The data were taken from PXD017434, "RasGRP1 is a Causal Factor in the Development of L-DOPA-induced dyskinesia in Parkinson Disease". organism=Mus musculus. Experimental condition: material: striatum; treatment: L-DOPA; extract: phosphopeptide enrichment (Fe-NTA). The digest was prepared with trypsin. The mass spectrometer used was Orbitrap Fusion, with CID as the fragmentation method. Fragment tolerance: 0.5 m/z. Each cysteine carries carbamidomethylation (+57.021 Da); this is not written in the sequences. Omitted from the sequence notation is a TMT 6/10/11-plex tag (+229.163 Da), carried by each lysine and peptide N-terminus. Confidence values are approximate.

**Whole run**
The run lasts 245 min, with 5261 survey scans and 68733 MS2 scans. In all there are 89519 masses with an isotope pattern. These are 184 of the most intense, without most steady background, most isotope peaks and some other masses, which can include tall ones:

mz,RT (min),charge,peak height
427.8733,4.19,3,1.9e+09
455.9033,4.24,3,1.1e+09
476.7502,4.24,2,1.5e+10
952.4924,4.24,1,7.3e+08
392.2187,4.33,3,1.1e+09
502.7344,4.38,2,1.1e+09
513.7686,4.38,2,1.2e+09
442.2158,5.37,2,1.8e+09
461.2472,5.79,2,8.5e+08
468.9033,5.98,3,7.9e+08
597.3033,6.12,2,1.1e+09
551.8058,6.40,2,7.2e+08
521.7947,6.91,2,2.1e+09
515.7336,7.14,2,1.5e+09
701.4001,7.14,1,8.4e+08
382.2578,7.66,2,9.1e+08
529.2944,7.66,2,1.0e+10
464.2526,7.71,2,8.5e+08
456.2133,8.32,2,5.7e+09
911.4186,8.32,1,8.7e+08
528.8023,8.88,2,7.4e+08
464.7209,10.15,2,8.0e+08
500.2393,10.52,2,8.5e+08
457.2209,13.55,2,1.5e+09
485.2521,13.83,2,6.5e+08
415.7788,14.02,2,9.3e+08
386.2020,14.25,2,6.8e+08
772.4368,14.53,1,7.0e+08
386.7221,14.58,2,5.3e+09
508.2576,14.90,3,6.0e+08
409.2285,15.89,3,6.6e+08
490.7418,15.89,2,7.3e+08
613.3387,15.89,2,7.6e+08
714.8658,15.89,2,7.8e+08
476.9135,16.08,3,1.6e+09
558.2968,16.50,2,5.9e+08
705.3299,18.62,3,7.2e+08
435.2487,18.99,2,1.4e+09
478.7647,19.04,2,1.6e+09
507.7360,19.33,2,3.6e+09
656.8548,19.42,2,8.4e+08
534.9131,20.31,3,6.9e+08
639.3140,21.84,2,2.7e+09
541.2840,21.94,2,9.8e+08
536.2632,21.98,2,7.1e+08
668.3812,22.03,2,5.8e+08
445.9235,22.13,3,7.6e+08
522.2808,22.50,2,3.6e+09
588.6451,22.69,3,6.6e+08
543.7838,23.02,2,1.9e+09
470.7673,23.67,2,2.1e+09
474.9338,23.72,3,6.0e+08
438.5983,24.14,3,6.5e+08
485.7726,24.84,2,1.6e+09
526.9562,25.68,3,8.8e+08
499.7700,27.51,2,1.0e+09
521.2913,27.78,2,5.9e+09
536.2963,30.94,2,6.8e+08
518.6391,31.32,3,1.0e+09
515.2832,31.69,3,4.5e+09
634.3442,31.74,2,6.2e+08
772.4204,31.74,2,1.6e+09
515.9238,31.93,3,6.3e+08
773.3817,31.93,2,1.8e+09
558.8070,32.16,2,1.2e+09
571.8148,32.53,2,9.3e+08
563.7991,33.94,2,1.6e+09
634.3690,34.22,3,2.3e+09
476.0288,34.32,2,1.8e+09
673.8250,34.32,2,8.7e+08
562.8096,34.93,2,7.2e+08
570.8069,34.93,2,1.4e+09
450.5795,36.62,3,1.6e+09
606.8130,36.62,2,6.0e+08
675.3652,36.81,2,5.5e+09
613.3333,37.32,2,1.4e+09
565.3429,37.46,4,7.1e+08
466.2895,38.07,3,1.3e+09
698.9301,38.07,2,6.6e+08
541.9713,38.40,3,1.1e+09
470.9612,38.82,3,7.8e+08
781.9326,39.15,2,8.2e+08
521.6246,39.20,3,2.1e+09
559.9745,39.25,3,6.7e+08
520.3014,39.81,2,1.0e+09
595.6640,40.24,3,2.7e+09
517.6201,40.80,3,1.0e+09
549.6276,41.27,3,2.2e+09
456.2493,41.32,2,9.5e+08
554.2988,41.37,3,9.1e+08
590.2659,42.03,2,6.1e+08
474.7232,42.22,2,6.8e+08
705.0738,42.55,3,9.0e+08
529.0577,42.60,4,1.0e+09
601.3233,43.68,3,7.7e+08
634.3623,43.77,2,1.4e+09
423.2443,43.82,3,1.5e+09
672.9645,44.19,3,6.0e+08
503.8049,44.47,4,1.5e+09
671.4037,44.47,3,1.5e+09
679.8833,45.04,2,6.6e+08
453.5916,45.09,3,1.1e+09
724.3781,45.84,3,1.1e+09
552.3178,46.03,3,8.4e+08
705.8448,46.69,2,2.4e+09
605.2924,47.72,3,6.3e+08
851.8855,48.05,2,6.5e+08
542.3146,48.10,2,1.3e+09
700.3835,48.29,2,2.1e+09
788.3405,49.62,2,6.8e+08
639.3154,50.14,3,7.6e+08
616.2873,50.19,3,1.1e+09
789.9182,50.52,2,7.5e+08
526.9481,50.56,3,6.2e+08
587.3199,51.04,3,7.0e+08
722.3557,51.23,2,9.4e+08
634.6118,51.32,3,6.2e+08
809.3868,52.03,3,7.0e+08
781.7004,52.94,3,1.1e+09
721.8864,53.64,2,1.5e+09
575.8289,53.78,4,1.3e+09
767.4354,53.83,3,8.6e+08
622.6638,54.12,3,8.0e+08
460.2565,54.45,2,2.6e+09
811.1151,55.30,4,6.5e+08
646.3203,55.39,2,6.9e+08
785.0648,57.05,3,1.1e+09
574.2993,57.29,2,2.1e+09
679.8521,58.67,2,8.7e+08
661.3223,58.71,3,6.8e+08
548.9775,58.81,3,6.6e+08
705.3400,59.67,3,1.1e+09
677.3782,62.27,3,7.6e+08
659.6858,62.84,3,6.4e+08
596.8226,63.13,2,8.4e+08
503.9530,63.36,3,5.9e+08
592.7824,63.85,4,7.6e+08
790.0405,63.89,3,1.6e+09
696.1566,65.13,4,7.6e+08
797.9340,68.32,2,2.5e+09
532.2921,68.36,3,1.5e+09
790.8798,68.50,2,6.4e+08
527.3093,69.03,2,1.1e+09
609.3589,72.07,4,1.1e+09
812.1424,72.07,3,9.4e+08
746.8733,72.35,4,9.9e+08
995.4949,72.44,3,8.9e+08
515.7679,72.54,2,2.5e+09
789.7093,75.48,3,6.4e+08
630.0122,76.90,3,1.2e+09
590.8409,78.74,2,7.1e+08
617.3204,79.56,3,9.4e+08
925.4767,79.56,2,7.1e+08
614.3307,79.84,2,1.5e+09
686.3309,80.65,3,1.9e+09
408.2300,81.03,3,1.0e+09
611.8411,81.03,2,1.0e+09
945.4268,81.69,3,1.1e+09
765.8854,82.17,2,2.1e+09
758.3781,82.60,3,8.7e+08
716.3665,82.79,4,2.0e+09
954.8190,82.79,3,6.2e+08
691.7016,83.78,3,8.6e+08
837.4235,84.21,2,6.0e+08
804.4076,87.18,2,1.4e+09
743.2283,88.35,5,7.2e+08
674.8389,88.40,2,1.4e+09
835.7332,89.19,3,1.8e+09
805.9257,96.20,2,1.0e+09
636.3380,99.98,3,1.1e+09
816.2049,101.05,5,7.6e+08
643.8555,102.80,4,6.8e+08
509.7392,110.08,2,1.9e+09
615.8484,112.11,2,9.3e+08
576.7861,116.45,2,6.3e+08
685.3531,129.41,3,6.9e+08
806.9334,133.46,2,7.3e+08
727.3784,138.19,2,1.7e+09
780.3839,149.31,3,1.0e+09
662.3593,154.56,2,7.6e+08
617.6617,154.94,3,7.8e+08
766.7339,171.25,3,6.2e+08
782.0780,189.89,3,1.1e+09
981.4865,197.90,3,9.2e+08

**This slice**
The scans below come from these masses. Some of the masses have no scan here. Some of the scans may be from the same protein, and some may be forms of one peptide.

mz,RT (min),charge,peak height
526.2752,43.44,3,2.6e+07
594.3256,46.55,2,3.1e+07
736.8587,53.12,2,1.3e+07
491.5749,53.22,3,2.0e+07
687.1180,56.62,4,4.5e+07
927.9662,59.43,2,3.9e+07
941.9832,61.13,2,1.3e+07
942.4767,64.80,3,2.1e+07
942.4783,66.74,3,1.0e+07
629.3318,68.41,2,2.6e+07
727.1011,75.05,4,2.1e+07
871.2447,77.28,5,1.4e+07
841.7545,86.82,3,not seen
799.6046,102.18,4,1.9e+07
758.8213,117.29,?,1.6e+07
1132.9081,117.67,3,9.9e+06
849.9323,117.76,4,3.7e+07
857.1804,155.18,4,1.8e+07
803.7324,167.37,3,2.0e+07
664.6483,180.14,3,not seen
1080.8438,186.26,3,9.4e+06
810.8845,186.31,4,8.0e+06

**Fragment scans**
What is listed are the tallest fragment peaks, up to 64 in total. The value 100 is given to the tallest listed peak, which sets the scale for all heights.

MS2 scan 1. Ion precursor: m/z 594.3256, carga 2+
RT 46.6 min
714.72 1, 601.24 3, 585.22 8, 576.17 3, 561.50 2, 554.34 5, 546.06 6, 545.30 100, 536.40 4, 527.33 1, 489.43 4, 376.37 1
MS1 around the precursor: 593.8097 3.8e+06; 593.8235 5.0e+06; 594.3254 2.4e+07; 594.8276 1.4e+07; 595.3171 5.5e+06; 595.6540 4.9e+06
Identified fragments:
| m/z | ion |
|---|---|
| 376.37 | y1 |
| 489.43 | y2 |
| 601.24 | b5-H3PO4 |
| 527.33 | a3 |
| 545.30 | parent-H3PO4(2+) |
| 585.22 | parent-H2O(2+) |
Sequence: GS(ph)TGSLK
Confidence in the match: 0.50
Next best: GST(ph)GSLK (0.35); GSTGS(ph)LK (0.10)
The fragments leave the site open.
From: Calmodulin-regulated spectrin-associated protein 3 (Camsap3, Q80VC9)

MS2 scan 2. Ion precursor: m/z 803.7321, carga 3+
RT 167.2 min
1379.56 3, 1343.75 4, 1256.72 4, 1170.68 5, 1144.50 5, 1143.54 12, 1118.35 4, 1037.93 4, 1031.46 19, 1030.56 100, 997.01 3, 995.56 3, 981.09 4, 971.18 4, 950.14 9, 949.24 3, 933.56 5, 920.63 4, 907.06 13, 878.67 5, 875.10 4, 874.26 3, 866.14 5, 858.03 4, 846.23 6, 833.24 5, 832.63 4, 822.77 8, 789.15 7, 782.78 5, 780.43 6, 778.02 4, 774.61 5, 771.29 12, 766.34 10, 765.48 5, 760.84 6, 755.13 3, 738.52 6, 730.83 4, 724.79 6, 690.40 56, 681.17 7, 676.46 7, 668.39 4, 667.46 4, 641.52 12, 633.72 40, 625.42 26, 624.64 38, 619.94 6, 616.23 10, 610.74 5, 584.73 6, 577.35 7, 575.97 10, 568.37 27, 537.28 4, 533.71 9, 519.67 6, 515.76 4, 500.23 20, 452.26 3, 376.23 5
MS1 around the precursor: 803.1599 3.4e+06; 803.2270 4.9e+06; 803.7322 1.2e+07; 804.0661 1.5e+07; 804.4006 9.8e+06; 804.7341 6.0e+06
Identified fragments:
| m/z | ion |
|---|---|
| 933.56 | y8 |
| 1030.56 | y9 |
| 515.76 | y9(2+) |
| 1143.54 | y10 |
| 1256.72 | y11 |
| 1343.75 | y12 |
| 858.03 | y15(2+) |
| 766.34 | b5 |
| 533.71 | b7(2+) |
| 633.72 | b9(2+) |
| 1379.56 | b10 |
| 690.40 | b10(2+) |
| 500.23 | b3-H3PO4 |
| 568.37 | b8-H2O(2+) |
| 584.73 | b9-H3PO4(2+) |
| 624.64 | b9-H2O(2+) |
| 641.52 | b10-H3PO4(2+) |
| 771.29 | parent-H3PO4(3+) |
| 1031.46 | y9 13C |
| 1144.50 | y10 13C |
Sequence: SNS(ph)PAHYSLLPSLQMDALR
Confidence in the match: 0.75
Next best: S(ph)NSPAHYSLLPSLQMDALR (0.20)
The fragments leave the site open.
From: Connector enhancer of kinase suppressor of ras 2 (Cnksr2, Q80YA9)

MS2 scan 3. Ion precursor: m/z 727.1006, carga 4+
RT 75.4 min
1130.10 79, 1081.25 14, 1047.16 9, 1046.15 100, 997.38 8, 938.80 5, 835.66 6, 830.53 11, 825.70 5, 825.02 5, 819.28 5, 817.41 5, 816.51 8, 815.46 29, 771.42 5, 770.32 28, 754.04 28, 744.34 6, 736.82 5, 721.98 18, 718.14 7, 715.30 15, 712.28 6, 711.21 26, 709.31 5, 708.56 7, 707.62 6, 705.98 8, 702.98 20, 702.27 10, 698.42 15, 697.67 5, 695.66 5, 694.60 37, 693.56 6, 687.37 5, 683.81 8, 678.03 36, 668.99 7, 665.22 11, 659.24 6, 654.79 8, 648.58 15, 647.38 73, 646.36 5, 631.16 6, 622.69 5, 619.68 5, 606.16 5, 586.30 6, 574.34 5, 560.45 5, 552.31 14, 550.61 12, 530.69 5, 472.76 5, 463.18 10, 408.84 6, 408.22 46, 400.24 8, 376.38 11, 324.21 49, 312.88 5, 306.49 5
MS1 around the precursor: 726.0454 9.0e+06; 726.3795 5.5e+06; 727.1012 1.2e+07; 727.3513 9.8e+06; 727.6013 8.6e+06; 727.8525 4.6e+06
Identified fragments:
| m/z | ion |
|---|---|
| 376.38 | y1 |
| 463.18 | y2 |
| 647.38 | y4 |
| 324.21 | y4(2+) |
| 815.46 | y6 |
| 408.22 | y6(2+) |
| 683.81 | y11(2+) |
| 698.42 | y15(3+) |
| 574.34 | b4 |
| 1046.15 | b16(2+) |
| 1130.10 | b18(2+) |
| 586.30 | y10-H3PO4(2+) |
| 1081.25 | b18-H3PO4(2+) |
| 770.32 | b11(2+) or b12-H3PO4(2+) |
| 702.98 | parent-H3PO4(4+) |
| 648.58 | y4 13C |
| 816.51 | y6 13C |
Sequence: SDAAPAAS(ph)DSKPSS(ph)AEPAPSSK
Confidence in the match: 0.40
Next best: SDAAPAAS(ph)DSKPS(ph)SAEPAPSSK (0.25); SDAAPAASDS(ph)KPSS(ph)AEPAPSSK (0.20); SDAAPAASDS(ph)KPS(ph)SAEPAPSSK (0.10)
The fragments leave the site open.
From: Brain acid soluble protein 1 (Basp1, Q91XV3)

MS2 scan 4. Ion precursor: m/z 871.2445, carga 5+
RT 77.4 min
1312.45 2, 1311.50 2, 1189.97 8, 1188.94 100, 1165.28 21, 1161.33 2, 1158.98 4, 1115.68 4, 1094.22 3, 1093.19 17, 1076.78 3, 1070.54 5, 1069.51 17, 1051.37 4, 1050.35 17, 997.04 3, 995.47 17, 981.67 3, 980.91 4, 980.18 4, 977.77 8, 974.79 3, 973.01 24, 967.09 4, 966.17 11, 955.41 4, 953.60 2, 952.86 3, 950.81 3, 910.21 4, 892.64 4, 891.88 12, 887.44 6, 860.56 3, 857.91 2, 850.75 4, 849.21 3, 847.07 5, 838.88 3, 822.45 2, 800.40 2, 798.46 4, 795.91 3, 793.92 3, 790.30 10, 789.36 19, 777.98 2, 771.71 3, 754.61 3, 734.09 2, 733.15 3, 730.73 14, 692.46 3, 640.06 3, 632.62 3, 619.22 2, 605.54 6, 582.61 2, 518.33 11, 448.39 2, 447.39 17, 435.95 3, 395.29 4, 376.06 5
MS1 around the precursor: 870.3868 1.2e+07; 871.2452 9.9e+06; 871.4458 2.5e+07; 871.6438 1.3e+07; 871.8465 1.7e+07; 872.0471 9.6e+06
Identified fragments:
| m/z | ion |
|---|---|
| 447.39 | y2 |
| 518.33 | y3 |
| 605.54 | y4 |
| 692.46 | y5 |
| 789.36 | y6 |
| 860.56 | y7 |
| 730.73 | b11(2+) |
| 966.17 | b16(2+) |
| 1050.35 | b18(2+) |
| 1069.51 | b26(3+) |
| 1093.19 | b27(3+) |
| 1165.28 | b29(3+) |
| 1188.94 | b30(3+) |
| 448.39 | y2 13C |
| 790.30 | y6 13C |
Sequence: SDAAPAASDSKPSSAEPAPSSKET(ph)PAASEAPSSAAK
Confidence in the match: 0.35
Next best: SDAAPAASDSKPSSAEPAPS(ph)SKETPAASEAPSSAAK (0.20); SDAAPAASDSKPSSAEPAPSS(ph)KETPAASEAPSSAAK (0.10); SDAAPAASDSKPSSAEPAPSSKETPAAS(ph)EAPSSAAK (0.10); none of these (0.25)
The fragments leave the site open.
From: Brain acid soluble protein 1 (Basp1, Q91XV3), if the peptide is right

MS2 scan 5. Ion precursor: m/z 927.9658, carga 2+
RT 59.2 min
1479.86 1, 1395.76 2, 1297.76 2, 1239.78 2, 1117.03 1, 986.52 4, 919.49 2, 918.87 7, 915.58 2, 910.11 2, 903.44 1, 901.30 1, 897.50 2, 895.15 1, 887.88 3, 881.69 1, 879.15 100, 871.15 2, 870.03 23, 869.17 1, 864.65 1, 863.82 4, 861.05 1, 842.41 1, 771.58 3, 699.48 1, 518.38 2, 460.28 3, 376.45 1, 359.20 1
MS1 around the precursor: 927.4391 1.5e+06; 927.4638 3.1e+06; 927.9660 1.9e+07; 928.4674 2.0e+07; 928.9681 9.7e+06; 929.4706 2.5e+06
Identified fragments:
| m/z | ion |
|---|---|
| 518.38 | y3 |
| 460.28 | b2 |
| 915.58 | b7 |
| 986.52 | b8 |
| 771.58 | y6-H3PO4 |
| 842.41 | y7-H3PO4 |
| 1297.76 | y12-H3PO4 |
| 1239.78 | b11-H3PO4 |
| 879.15 | parent-H3PO4(2+) |
| 918.87 | parent-H2O(2+) |
Sequence: ETPAASEAPSS(ph)AAK
Confidence in the match: 0.65
Next best: ETPAASEAPS(ph)SAAK (0.30)
The fragments leave the site open.
From: Brain acid soluble protein 1 (Basp1, Q91XV3)

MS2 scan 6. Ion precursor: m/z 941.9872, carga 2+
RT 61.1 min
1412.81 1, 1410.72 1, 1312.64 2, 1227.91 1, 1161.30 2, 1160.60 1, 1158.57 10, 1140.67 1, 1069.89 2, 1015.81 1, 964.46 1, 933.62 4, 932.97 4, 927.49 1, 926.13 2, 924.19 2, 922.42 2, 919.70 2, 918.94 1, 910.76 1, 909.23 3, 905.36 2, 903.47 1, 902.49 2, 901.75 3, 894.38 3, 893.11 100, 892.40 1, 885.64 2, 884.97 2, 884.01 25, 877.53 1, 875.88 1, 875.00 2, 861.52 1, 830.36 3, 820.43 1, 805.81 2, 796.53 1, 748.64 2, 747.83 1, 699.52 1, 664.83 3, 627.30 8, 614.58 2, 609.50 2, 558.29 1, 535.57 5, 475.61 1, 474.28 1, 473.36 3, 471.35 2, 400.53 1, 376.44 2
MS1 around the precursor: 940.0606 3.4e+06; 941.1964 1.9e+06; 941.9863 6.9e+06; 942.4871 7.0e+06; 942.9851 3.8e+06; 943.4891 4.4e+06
Identified fragments:
| m/z | ion |
|---|---|
| 919.70 | y6 |
| 1158.57 | y9 |
| 471.35 | b3 |
| 627.30 | b5-H3PO4 |
| 893.11 | parent-H3PO4(2+) |
| 932.97 | parent-H2O(2+) |
Sequence: AVASS(ph)PAANNSEVK
Confidence in the match: 0.98
Next best: none found
From: Calmodulin-regulated spectrin-associated protein 3 (Camsap3, Q80VC9)

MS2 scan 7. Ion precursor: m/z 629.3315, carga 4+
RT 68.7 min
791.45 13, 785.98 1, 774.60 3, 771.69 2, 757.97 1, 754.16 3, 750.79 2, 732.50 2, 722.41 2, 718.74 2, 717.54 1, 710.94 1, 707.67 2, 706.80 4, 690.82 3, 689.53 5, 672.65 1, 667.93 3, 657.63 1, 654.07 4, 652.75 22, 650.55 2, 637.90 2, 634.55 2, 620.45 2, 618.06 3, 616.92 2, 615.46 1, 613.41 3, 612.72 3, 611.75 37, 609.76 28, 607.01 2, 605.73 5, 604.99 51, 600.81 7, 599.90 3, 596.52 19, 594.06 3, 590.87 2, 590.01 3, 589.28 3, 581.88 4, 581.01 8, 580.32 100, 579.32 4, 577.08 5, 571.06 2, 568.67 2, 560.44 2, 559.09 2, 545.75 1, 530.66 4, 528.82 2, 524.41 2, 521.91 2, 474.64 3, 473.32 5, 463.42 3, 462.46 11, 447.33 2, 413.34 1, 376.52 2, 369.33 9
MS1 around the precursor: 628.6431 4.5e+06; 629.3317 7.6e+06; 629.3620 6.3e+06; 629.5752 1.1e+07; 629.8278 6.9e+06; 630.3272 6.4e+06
Identified fragments: none
Sequence: not identified

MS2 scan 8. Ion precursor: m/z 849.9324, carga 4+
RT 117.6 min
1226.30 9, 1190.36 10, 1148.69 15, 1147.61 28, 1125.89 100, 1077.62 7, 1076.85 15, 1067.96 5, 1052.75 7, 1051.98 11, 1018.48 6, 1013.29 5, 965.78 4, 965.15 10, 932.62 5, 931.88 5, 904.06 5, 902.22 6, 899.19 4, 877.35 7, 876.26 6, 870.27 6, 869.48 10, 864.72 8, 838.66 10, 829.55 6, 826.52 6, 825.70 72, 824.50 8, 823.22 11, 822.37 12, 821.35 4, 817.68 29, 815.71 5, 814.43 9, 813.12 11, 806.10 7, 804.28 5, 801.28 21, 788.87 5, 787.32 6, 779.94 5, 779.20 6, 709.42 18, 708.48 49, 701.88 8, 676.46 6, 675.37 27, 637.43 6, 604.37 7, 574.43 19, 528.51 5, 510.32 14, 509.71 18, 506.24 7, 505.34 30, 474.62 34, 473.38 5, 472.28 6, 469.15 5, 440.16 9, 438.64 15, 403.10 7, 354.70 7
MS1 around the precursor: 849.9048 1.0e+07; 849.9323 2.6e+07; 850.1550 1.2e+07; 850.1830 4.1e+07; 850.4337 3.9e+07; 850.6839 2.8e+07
Identified fragments:
| m/z | ion |
|---|---|
| 505.34 | y2 |
| 604.37 | y3 |
| 675.37 | y4 |
| 877.35 | y15(2+) |
| 1125.89 | y20(2+) |
| 1190.36 | y21(2+) |
| 637.43 | b5 |
| 708.48 | b6 |
| 474.62 | b9(2+) |
| 1018.48 | b10 |
| 1147.61 | b11 |
| 574.43 | b11(2+) |
| 822.37 | b16(2+) |
| 779.94 | y14-H3PO4(2+) |
| 1076.85 | y20-H3PO4(2+) or y19(2+) |
| 825.70 | parent-H3PO4(4+) |
| 506.24 | y2 13C |
| 676.46 | y4 13C |
| 709.42 | b6 13C |
| 1148.69 | b11 13C |
Sequence: APAPAAPAAAEPQAEAPAAAASSEQS(ph)VAVKE
Confidence in the match: 0.60
Next best: APAPAAPAAAEPQAEAPAAAASS(ph)EQSVAVKE (0.15); APAPAAPAAAEPQAEAPAAAAS(ph)SEQSVAVKE (0.15)
The fragments leave the site open.
From: Brain acid soluble protein 1 (Basp1, Q91XV3)

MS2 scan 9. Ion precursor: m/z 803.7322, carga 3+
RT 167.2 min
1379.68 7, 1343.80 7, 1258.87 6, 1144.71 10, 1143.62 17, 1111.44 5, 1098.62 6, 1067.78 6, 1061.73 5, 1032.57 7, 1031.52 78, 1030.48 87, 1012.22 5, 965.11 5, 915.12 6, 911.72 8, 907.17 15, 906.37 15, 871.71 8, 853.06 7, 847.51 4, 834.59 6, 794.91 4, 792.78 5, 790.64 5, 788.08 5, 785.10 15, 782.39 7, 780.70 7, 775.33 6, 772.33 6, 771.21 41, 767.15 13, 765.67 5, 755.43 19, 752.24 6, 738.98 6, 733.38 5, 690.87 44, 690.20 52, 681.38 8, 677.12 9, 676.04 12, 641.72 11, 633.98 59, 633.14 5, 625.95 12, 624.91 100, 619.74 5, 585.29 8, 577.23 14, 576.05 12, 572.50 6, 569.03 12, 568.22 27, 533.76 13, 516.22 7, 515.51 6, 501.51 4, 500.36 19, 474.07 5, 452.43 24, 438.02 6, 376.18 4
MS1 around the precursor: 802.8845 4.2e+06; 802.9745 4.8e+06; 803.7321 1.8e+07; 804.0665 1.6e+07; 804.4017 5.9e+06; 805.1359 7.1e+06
Identified fragments:
| m/z | ion |
|---|---|
| 1030.48 | y9 |
| 1143.62 | y10 |
| 1343.80 | y12 |
| 906.37 | y16(2+) |
| 452.43 | b6(2+) |
| 533.76 | b7(2+) |
| 577.23 | b8(2+) |
| 633.98 | b9(2+) |
| 1379.68 | b10 |
| 738.98 | b11(2+) |
| 782.39 | b12(2+) |
| 1061.73 | b17(2+) |
| 500.36 | b3-H3PO4 |
| 585.29 | b9-H3PO4(2+) |
| 624.91 | b9-H2O(2+) |
| 641.72 | b10-H3PO4(2+) |
| 690.20 | b10(2+) or b11-H3PO4(2+) |
| 771.21 | parent-H3PO4(3+) |
| 501.51 | b3-H3PO4 13C |
| 1144.71 | y10 13C |
Sequence: SNS(ph)PAHYSLLPSLQMDALR
Confidence in the match: 0.75
Next best: S(ph)NSPAHYSLLPSLQMDALR (0.15); SNSPAHY(ph)SLLPSLQMDALR (0.05)
The fragments leave the site open.
From: Connector enhancer of kinase suppressor of ras 2 (Cnksr2, Q80YA9)

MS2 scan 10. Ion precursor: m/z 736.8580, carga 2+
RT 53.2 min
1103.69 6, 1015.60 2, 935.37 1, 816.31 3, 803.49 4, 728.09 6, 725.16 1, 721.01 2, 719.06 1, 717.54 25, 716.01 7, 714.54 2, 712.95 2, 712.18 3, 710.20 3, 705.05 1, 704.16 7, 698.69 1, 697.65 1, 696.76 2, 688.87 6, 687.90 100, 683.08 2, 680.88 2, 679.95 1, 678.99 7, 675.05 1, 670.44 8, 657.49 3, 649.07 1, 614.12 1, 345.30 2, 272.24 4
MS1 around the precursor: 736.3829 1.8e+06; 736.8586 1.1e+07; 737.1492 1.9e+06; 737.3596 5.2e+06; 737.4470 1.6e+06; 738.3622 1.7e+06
Identified fragments:
| m/z | ion |
|---|---|
| 272.24 | y2 |
| 803.49 | y7 |
| 345.30 | b1 |
| 670.44 | b4 |
| 1103.69 | b9-H3PO4 |
| 687.90 | parent-H3PO4(2+) |
| 728.09 | parent-H2O(2+) |
Sequence: DLPDGHAVS(ph)PR
Confidence in the match: 0.99
Next best: none found
From: Calmodulin-regulated spectrin-associated protein 3 (Camsap3, Q80VC9)

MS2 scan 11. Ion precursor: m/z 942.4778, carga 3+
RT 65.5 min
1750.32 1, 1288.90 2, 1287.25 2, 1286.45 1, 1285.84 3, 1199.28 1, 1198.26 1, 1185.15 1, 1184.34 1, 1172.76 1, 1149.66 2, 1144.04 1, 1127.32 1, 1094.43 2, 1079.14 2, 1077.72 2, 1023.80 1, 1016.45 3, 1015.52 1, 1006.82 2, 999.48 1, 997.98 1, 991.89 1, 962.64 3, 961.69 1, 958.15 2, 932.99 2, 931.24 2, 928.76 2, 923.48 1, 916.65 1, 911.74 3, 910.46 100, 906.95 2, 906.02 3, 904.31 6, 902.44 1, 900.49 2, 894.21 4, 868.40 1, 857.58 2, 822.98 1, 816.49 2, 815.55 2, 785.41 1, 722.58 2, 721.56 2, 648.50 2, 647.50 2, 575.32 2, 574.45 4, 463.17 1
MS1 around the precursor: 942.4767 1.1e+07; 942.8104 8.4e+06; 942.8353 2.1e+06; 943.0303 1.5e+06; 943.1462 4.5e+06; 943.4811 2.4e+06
Identified fragments:
| m/z | ion |
|---|---|
| 815.55 | y6 |
| 574.45 | b4 |
| 721.56 | b11-H3PO4(2+) |
| 575.32 | b4 13C |
Sequence: SDAAPAASDS(ph)KPSSAEPAPSSK
Confidence in the match: 0.45
Next best: SDAAPAAS(ph)DSKPSSAEPAPSSK (0.35); SDAAPAASDSKPSS(ph)AEPAPSSK (0.05); none of these (0.15)
The fragments leave the site open.
From: Brain acid soluble protein 1 (Basp1, Q91XV3)

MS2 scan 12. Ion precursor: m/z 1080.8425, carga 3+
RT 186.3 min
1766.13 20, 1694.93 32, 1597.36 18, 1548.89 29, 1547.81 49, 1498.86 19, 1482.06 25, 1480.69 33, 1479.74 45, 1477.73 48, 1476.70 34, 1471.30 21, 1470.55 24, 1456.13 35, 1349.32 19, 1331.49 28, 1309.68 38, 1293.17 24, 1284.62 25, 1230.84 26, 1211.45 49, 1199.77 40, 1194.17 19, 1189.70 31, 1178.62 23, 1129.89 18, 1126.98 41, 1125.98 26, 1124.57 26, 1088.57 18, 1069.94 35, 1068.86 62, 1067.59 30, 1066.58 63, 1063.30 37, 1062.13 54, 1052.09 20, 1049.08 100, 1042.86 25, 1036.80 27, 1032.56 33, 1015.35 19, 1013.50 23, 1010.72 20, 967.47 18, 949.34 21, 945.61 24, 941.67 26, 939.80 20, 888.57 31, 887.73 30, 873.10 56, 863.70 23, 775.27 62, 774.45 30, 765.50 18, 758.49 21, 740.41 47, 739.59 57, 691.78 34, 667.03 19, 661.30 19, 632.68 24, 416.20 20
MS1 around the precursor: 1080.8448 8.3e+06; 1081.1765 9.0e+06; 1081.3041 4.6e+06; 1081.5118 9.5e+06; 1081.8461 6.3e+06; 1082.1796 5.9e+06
Identified fragments:
| m/z | ion |
|---|---|
| 416.20 | y4 |
| 1066.58 | y10 |
| 1476.70 | y14 |
| 1547.81 | y15 |
| 1470.55 | y29(2+) |
| 887.73 | b7 |
| 1309.68 | b11 |
| 765.50 | y15-H2O(2+) |
| 863.70 | y17-H2O(2+) |
| 1013.50 | b9-H3PO4 |
| 1479.74 | b13-H2O |
| 1230.84 | b23-H2O(2+) |
| 774.45 | b6 or y15(2+) |
| 1067.59 | y10 13C |
| 1480.69 | b13-H2O 13C |
| 1548.89 | y15 13C |
Sequence: AEAESGLGS(ph)PTSTPVAPEALSSEMSELGAR
Confidence in the match: 0.50
Next best: AEAES(ph)GLGSPTSTPVAPEALSSEMSELGAR (0.20); AEAESGLGSPTST(ph)PVAPEALSSEMSELGAR (0.10); AEAESGLGSPTS(ph)TPVAPEALSSEMSELGAR (0.05); none of these (0.15)
The fragments leave the site open.
From: Calmodulin-regulated spectrin-associated protein 3 (Camsap3, Q80VC9)

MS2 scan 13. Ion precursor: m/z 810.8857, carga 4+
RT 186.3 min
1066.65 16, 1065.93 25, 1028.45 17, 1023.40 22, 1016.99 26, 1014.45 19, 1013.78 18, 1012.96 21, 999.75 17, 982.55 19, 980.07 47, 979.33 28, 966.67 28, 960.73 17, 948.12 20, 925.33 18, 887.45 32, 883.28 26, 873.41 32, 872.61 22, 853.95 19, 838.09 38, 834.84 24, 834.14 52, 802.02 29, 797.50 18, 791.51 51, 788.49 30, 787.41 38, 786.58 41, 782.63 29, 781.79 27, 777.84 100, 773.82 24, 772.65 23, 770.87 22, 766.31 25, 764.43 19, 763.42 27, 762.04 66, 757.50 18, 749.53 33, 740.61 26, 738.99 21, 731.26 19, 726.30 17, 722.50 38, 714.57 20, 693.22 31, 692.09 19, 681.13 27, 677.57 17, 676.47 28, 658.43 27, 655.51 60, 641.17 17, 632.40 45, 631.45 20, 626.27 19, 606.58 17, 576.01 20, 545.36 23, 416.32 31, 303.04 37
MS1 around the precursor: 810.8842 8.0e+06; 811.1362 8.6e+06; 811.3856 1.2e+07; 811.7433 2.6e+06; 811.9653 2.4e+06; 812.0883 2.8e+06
Identified fragments:
| m/z | ion |
|---|---|
| 303.04 | y3 |
| 416.32 | y4 |
| 545.36 | y5 |
| 632.40 | y6 |
| 763.42 | y7 |
| 979.33 | y9 |
| 1066.65 | y10 |
| 738.99 | y14(2+) |
| 872.61 | y17(2+) |
| 966.67 | y19(2+) |
| 1016.99 | y20(2+) |
| 887.45 | b7 |
| 834.14 | b16-H3PO4(2+) |
| 982.55 | b19-H3PO4(2+) |
| 786.58 | parent-H3PO4(4+) |
Sequence: AEAESGLGS(ph)PTSTPVAPEALSSEMSELGAR
Confidence in the match: 0.60
Next best: AEAESGLGSPTST(ph)PVAPEALSSEMSELGAR (0.10); AEAESGLGSPTS(ph)TPVAPEALSSEMSELGAR (0.05); AEAESGLGSPT(ph)STPVAPEALSSEMSELGAR (0.05); none of these (0.20)
The fragments leave the site open.
From: Calmodulin-regulated spectrin-associated protein 3 (Camsap3, Q80VC9)

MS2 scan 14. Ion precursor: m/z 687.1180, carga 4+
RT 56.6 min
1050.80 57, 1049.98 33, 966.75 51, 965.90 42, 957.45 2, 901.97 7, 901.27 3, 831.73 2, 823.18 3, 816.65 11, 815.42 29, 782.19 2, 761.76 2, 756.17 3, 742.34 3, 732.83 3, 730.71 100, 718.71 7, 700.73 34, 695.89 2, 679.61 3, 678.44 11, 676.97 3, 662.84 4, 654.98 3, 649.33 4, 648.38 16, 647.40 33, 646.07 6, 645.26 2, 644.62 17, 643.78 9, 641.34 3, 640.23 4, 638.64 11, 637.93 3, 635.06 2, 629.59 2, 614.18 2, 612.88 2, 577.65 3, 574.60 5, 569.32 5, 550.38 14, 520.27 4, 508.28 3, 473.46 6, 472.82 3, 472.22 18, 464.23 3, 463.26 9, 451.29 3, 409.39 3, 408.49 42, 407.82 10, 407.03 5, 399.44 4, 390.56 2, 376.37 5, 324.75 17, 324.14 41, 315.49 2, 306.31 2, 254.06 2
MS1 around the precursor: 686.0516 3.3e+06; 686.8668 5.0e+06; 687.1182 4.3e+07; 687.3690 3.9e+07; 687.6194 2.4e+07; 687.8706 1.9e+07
Identified fragments:
| m/z | ion |
|---|---|
| 376.37 | y1 |
| 463.26 | y2 |
| 550.38 | y3 |
| 647.40 | y4 |
| 324.14 | y4(2+) |
| 815.42 | y6 |
| 408.49 | y6(2+) |
| 643.78 | y11(2+) |
| 742.34 | b6 |
| 730.71 | b11(2+) |
| 965.90 | b16(2+) |
| 1049.98 | b18(2+) |
| 464.23 | y2 13C |
| 648.38 | y4 13C |
Sequence: SDAAPAASDSKPSSAEPAPSSK
Confidence in the match: 0.99
Next best: none found
From: Brain acid soluble protein 1 (Basp1, Q91XV3)

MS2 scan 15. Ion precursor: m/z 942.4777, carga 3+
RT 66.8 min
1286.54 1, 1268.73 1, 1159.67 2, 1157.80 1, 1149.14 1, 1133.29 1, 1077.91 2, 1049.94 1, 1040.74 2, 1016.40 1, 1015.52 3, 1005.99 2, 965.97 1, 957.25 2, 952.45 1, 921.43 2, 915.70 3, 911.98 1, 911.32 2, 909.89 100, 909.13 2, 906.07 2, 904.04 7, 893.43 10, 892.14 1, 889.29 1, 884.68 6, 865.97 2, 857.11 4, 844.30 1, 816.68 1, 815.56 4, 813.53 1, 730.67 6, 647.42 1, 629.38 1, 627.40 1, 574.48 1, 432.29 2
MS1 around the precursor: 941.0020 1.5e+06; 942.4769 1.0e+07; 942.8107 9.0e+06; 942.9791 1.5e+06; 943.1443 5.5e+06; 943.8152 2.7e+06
Identified fragments:
| m/z | ion |
|---|---|
| 815.56 | y6 |
| 1015.52 | b9 |
| 730.67 | b11(2+) |
| 1268.73 | y11-H3PO4 |
| 957.25 | b16-H3PO4(2+) |
| 909.89 | parent-H3PO4(3+) |
| 816.68 | y6 13C |
| 1016.40 | b9 13C |
Sequence: SDAAPAASDSKPSS(ph)AEPAPSSK
Confidence in the match: 0.30
Next best: SDAAPAAS(ph)DSKPSSAEPAPSSK (0.30); SDAAPAASDSKPS(ph)SAEPAPSSK (0.25); SDAAPAASDS(ph)KPSSAEPAPSSK (0.10)
The fragments leave the site open.
From: Brain acid soluble protein 1 (Basp1, Q91XV3)

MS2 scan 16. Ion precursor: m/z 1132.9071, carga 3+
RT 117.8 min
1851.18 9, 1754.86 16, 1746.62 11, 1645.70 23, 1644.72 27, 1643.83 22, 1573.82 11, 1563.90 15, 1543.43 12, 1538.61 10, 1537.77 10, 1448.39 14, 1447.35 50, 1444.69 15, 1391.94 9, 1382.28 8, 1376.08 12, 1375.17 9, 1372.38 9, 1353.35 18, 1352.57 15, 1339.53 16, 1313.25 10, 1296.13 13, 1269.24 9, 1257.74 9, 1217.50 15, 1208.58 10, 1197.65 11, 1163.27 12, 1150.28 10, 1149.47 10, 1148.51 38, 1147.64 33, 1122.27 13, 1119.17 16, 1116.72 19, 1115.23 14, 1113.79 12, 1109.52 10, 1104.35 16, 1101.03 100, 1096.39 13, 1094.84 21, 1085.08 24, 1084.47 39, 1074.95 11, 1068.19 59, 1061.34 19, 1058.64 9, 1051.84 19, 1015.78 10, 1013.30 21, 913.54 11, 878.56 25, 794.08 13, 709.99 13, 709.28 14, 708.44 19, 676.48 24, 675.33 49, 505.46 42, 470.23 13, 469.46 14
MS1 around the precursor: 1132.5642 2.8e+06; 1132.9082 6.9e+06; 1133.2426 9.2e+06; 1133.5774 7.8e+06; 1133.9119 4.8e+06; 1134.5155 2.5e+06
Identified fragments:
| m/z | ion |
|---|---|
| 505.46 | y2 |
| 675.33 | y4 |
| 708.44 | b6 |
| 1147.64 | b11 |
| 1643.83 | b16 |
| 1096.39 | b22(2+) |
| 1068.19 | y19-H2O(2+) |
| 1116.72 | y20-H2O(2+) |
| 1296.13 | y25-H3PO4(2+) |
| 1013.30 | b21(2+) or y18(2+) |
| 676.48 | y4 13C |
| 1644.72 | b16 13C |
Sequence: APAPAAPAAAEPQAEAPAAAAS(ph)SEQSVAVKE
Confidence in the match: 0.35
Next best: APAPAAPAAAEPQAEAPAAAASSEQS(ph)VAVKE (0.30); APAPAAPAAAEPQAEAPAAAASS(ph)EQSVAVKE (0.25)
The fragments leave the site open.
From: Brain acid soluble protein 1 (Basp1, Q91XV3)

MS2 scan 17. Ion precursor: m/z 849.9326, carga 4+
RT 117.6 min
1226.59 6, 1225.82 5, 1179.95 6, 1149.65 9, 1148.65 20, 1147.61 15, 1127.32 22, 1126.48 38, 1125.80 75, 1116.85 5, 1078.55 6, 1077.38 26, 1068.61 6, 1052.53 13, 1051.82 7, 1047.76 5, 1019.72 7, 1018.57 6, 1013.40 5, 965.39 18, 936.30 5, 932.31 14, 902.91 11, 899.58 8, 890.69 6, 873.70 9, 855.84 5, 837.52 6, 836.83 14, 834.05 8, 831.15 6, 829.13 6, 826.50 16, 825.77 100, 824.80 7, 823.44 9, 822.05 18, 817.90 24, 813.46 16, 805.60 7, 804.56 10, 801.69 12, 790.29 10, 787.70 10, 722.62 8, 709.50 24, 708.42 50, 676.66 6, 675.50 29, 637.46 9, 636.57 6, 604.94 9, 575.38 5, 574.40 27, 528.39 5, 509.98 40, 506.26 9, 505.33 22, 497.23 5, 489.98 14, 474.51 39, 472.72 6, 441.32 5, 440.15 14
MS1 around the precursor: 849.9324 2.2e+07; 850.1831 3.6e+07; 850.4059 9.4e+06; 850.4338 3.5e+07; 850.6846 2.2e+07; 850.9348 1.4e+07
Identified fragments:
| m/z | ion |
|---|---|
| 505.33 | y2 |
| 675.50 | y4 |
| 1077.38 | y19(2+) |
| 1125.80 | y20(2+) |
| 1225.82 | y22(2+) |
| 637.46 | b5 |
| 708.42 | b6 |
| 474.51 | b9(2+) |
| 1018.57 | b10 |
| 509.98 | b10(2+) |
| 1147.61 | b11 |
| 1052.53 | y7-NH3 |
| 1226.59 | b12-H2O |
| 813.46 | b16-H2O(2+) |
| 722.62 | y11(2+) or b14(2+) |
| 825.77 | parent-H3PO4(4+) |
| 506.26 | y2 13C |
| 676.66 | y4 13C |
| 709.50 | b6 13C |
Sequence: APAPAAPAAAEPQAEAPAAAASSEQS(ph)VAVKE
Confidence in the match: 0.70
Next best: APAPAAPAAAEPQAEAPAAAAS(ph)SEQSVAVKE (0.10); APAPAAPAAAEPQAEAPAAAASS(ph)EQSVAVKE (0.10)
The fragments leave the site open.
From: Brain acid soluble protein 1 (Basp1, Q91XV3)

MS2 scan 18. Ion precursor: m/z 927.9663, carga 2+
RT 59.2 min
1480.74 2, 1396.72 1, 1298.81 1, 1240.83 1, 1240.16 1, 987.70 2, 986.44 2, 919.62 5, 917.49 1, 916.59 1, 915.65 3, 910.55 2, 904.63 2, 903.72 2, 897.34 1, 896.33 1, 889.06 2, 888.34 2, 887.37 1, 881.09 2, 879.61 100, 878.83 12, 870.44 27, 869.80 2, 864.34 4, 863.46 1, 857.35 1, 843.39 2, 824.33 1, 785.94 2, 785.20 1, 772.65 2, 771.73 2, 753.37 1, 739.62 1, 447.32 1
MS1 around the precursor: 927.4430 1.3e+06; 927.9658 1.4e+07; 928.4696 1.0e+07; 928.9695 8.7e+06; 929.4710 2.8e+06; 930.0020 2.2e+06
Identified fragments:
| m/z | ion |
|---|---|
| 915.65 | b7 |
| 771.73 | y6-H3PO4 |
| 878.83 | parent-H3PO4(2+) |
| 916.59 | b7 13C |
Sequence: ETPAASEAPSS(ph)AAK
Confidence in the match: 0.50
Next best: ETPAASEAPS(ph)SAAK (0.35)
The fragments leave the site open.
From: Brain acid soluble protein 1 (Basp1, Q91XV3)

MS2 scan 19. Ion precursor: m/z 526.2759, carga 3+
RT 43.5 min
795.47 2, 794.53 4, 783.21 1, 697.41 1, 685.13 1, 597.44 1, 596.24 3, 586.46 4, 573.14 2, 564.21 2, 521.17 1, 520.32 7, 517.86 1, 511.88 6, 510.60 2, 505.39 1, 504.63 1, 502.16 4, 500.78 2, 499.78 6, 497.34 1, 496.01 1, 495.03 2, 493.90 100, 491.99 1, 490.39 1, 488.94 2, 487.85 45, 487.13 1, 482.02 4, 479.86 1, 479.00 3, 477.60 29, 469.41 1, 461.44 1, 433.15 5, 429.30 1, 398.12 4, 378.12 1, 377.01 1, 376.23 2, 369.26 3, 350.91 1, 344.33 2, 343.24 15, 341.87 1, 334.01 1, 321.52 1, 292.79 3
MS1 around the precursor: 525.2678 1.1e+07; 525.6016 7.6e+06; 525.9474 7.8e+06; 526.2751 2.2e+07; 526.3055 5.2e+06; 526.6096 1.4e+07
Identified fragments:
| m/z | ion |
|---|---|
| 433.15 | y2 |
| 794.53 | y5 |
| 292.79 | b3-H3PO4(2+) |
| 343.24 | b4-H3PO4(2+) |
| 493.90 | parent-H3PO4(3+) |
| 520.32 | parent-H2O(3+) |
| 795.47 | y5 13C |
Sequence: RES(ph)TPTYGK
Confidence in the match: 0.45
Next best: REST(ph)PTYGK (0.20); none of these (0.35)
The fragments leave the site open.
From: Connector enhancer of kinase suppressor of ras 2 (Cnksr2, Q80YA9), if the peptide is right

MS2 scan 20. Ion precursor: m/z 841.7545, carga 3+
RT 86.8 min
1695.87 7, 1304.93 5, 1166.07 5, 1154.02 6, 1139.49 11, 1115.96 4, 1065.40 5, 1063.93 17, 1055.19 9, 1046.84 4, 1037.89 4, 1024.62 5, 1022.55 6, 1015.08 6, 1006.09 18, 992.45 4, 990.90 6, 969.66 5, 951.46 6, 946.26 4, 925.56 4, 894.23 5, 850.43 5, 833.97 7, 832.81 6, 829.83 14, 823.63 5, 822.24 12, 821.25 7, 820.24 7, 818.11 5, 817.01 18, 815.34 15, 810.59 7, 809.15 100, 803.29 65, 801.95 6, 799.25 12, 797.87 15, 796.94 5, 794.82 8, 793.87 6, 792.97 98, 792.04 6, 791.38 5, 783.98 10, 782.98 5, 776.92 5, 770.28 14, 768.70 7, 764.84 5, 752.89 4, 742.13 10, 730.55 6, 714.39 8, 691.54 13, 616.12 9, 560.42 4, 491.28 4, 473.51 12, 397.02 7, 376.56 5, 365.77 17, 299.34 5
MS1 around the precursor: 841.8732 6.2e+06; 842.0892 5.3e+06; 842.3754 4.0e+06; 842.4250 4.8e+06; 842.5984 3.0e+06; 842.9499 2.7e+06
Identified fragments:
| m/z | ion |
|---|---|
| 730.55 | y4 |
| 365.77 | y4(2+) |
| 742.13 | y11(2+) |
| 792.97 | y12(2+) |
| 1063.93 | y18(2+) |
| 397.02 | b1 |
| 783.98 | y12-H2O(2+) |
| 1015.08 | y18-H3PO4(2+) |
| 1055.19 | y18-H2O(2+) |
| 770.28 | b6-H3PO4 |
| 850.43 | b6-H2O |
| 1022.55 | b8-H2O |
| 560.42 | b9-H2O(2+) |
| 714.39 | b13-H3PO4(2+) |
| 797.87 | b14-H3PO4(2+) |
| 1695.87 | b15-H3PO4 |
| 1166.07 | b18-H2O(2+) |
| 809.15 | parent-H3PO4(3+) |
Sequence: S(ph)PTSSVATPSSTIS(ph)TPTKR
Confidence in the match: 0.20
Next best: S(ph)PTSSVATPSSTIST(ph)PTKR (0.20); S(ph)PTSSVAT(ph)PSSTISTPTKR (0.15); S(ph)PTSSVATPSS(ph)TISTPTKR (0.05); none of these (0.40)
The fragments leave the site open.
From: Connector enhancer of kinase suppressor of ras 2 (Cnksr2, Q80YA9), if the peptide is right

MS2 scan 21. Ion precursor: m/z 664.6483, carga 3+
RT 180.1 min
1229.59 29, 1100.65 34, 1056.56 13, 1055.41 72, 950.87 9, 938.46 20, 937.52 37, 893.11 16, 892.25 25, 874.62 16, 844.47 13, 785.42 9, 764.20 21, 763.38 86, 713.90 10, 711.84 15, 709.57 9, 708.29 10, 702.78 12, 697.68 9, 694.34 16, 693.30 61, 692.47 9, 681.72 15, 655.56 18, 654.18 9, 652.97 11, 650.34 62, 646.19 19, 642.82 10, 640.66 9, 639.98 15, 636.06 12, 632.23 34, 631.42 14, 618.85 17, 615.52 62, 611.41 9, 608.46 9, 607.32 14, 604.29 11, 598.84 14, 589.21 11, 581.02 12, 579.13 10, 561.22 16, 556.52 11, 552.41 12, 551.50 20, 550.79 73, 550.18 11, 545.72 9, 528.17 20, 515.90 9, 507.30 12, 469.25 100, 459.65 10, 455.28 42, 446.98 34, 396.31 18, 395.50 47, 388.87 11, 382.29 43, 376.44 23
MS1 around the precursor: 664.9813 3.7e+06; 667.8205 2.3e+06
Identified fragments:
| m/z | ion |
|---|---|
| 763.38 | y6 |
| 382.29 | y6(2+) |
| 446.98 | y7(2+) |
| 1055.41 | y8 |
| 528.17 | y8(2+) |
| 650.34 | y10(2+) |
| 693.30 | b4 |
| 937.52 | b6 |
| 469.25 | b6(2+) |
| 1100.65 | b7 |
| 550.79 | b7(2+) |
| 1229.59 | b8 |
| 615.52 | b8(2+) |
| 711.84 | b10-H2O(2+) |
| 632.23 | parent-H3PO4(3+) |
| 694.34 | b4 13C |
| 764.20 | y6 13C |
| 938.46 | b6 13C |
| 1056.56 | y8 13C |
Sequence: FAMNPFYEPNS(ph)PIR
Confidence in the match: 0.90
Next best: none found
From: Trafficking protein particle complex subunit 2 (Trappc2, Q9CQP2)

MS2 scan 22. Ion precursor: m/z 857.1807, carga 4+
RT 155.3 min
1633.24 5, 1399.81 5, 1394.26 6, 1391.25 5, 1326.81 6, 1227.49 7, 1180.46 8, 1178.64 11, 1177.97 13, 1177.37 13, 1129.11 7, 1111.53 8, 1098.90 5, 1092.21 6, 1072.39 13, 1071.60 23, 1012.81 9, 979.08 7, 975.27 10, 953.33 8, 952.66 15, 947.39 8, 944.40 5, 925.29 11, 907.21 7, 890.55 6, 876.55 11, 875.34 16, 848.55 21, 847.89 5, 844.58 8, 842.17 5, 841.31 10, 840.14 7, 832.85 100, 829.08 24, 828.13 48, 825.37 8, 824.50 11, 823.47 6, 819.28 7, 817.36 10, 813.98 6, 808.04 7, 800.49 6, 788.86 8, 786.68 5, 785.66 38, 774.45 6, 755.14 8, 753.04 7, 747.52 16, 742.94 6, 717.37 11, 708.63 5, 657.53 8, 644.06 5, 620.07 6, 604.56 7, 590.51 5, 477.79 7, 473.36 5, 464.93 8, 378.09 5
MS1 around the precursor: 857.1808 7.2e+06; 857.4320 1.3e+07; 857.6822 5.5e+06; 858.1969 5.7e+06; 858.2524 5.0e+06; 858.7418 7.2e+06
Identified fragments:
| m/z | ion |
|---|---|
| 841.31 | y5 |
| 907.21 | y12(2+) |
| 1177.37 | y17(2+) |
| 785.66 | y17(3+) |
| 947.39 | y22(3+) |
| 473.36 | b2 |
| 717.37 | b4 |
| 774.45 | b5 |
| 875.34 | b6 |
| 1071.60 | b8 |
| 823.47 | y5-H2O |
| 824.50 | y5-NH3 |
| 657.53 | y9-H3PO4(2+) |
| 832.85 | parent-H3PO4(4+) |
| 842.17 | y5 13C |
Sequence: QDIMGTPVPETTLYHTFQQS(ph)SLQHK as its M+1 isotope
Confidence in the match: 0.35
Next best: QDIMGTPVPETTLYHT(ph)FQQSSLQHK as its M+1 isotope (0.20); QDIMGTPVPETT(ph)LYHTFQQSSLQHK as its M+1 isotope (0.10); QDIMGTPVPETTLYHTFQQSS(ph)LQHK as its M+1 isotope (0.10); none of these (0.25)
The fragments leave the site open.
From: Connector enhancer of kinase suppressor of ras 2 (Cnksr2, Q80YA9), if the peptide is right

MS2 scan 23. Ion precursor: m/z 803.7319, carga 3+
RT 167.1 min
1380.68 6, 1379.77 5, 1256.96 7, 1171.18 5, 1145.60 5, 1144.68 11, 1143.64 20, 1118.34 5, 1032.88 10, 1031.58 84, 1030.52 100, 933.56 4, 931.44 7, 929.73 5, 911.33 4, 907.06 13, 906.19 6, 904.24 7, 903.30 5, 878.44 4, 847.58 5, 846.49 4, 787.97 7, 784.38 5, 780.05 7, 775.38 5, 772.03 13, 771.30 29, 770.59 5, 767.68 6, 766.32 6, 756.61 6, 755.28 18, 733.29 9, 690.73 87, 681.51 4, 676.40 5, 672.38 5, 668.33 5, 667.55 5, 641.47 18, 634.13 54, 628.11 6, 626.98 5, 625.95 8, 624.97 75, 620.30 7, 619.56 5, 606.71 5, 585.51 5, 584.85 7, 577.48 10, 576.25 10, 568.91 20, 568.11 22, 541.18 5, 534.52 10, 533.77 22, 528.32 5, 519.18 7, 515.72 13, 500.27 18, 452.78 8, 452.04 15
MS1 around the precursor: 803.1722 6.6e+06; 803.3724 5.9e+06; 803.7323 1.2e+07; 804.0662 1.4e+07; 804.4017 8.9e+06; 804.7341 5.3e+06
Identified fragments:
| m/z | ion |
|---|---|
| 733.29 | y6 |
| 846.49 | y7 |
| 933.56 | y8 |
| 1030.52 | y9 |
| 515.72 | y9(2+) |
| 1143.64 | y10 |
| 672.38 | y12(2+) |
| 766.32 | b5 |
| 903.30 | b6 |
| 452.04 | b6(2+) |
| 533.77 | b7(2+) |
| 577.48 | b8(2+) |
| 634.13 | b9(2+) |
| 1379.77 | b10 |
| 690.73 | b10(2+) |
| 500.27 | b3-H3PO4 |
| 528.32 | b8-H3PO4(2+) |
| 584.85 | b9-H3PO4(2+) |
| 624.97 | b9-H2O(2+) |
| 641.47 | b10-H3PO4(2+) |
| 771.30 | parent-H3PO4(3+) |
| 1144.68 | y10 13C |
Sequence: SNS(ph)PAHYSLLPSLQMDALR
Confidence in the match: 0.85
Next best: S(ph)NSPAHYSLLPSLQMDALR (0.15)
The fragments leave the site open.
From: Connector enhancer of kinase suppressor of ras 2 (Cnksr2, Q80YA9)

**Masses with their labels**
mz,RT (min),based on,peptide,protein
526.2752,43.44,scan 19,RES(ph)TPTYGK (only a guess),"Cnksr2, if the peptide is right"
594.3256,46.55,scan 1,GS(ph)TGSLK (site uncertain),Camsap3
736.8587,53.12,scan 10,DLPDGHAVS(ph)PR,Camsap3
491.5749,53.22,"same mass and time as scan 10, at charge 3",DLPDGHAVS(ph)PR,Camsap3
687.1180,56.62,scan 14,SDAAPAASDSKPSSAEPAPSSK,Basp1
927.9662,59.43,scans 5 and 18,ETPAASEAPSS(ph)AAK (site uncertain),Basp1
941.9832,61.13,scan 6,AVASS(ph)PAANNSEVK,Camsap3
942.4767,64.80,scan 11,SDAAPAASDS(ph)KPSSAEPAPSSK (site uncertain),Basp1
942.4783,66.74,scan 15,SDAAPAASDSKPSS(ph)AEPAPSSK (site uncertain),Basp1
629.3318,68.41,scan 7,not assigned,-
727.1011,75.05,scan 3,SDAAPAAS(ph)DSKPSS(ph)AEPAPSSK (site uncertain),Basp1
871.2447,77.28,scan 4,SDAAPAASDSKPSSAEPAPSSKET(ph)PAASEAPSSAAK (only a guess),"Basp1, if the peptide is right"
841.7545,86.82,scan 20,S(ph)PTSSVATPSSTIS(ph)TPTKR (only a guess),"Cnksr2, if the peptide is right"
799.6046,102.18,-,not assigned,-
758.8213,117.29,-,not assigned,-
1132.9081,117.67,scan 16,APAPAAPAAAEPQAEAPAAAAS(ph)SEQSVAVKE (site uncertain),Basp1
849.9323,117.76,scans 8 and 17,APAPAAPAAAEPQAEAPAAAASSEQS(ph)VAVKE (site uncertain),Basp1
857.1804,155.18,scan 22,QDIMGTPVPETTLYHTFQQS(ph)SLQHK as its M+1 isotope (only a guess),"Cnksr2, if the peptide is right"
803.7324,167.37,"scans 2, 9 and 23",SNS(ph)PAHYSLLPSLQMDALR (site uncertain),Cnksr2
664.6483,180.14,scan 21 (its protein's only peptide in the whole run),FAMNPFYEPNS(ph)PIR,Trappc2 (rests on one peptide)
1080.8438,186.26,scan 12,AEAESGLGS(ph)PTSTPVAPEALSSEMSELGAR (site uncertain),Camsap3
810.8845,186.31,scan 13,AEAESGLGS(ph)PTSTPVAPEALSSEMSELGAR (site uncertain),Camsap3

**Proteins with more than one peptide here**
- Scans 1, 6, 10, 12 and 13: 4 peptides of Calmodulin-regulated spectrin-associated protein 3 (Camsap3, Q80VC9). These scans cover residues 326-336, 372-378, 551-564 and 578-607 of its 1252 residues.
- Scans 3, 5, 8, 11, 14, 15, 16, 17 and 18: 3 peptides of Brain acid soluble protein 1 (Basp1, Q91XV3). These scans cover residues 160-226 of its 226 residues. Scan 4 may belong here too.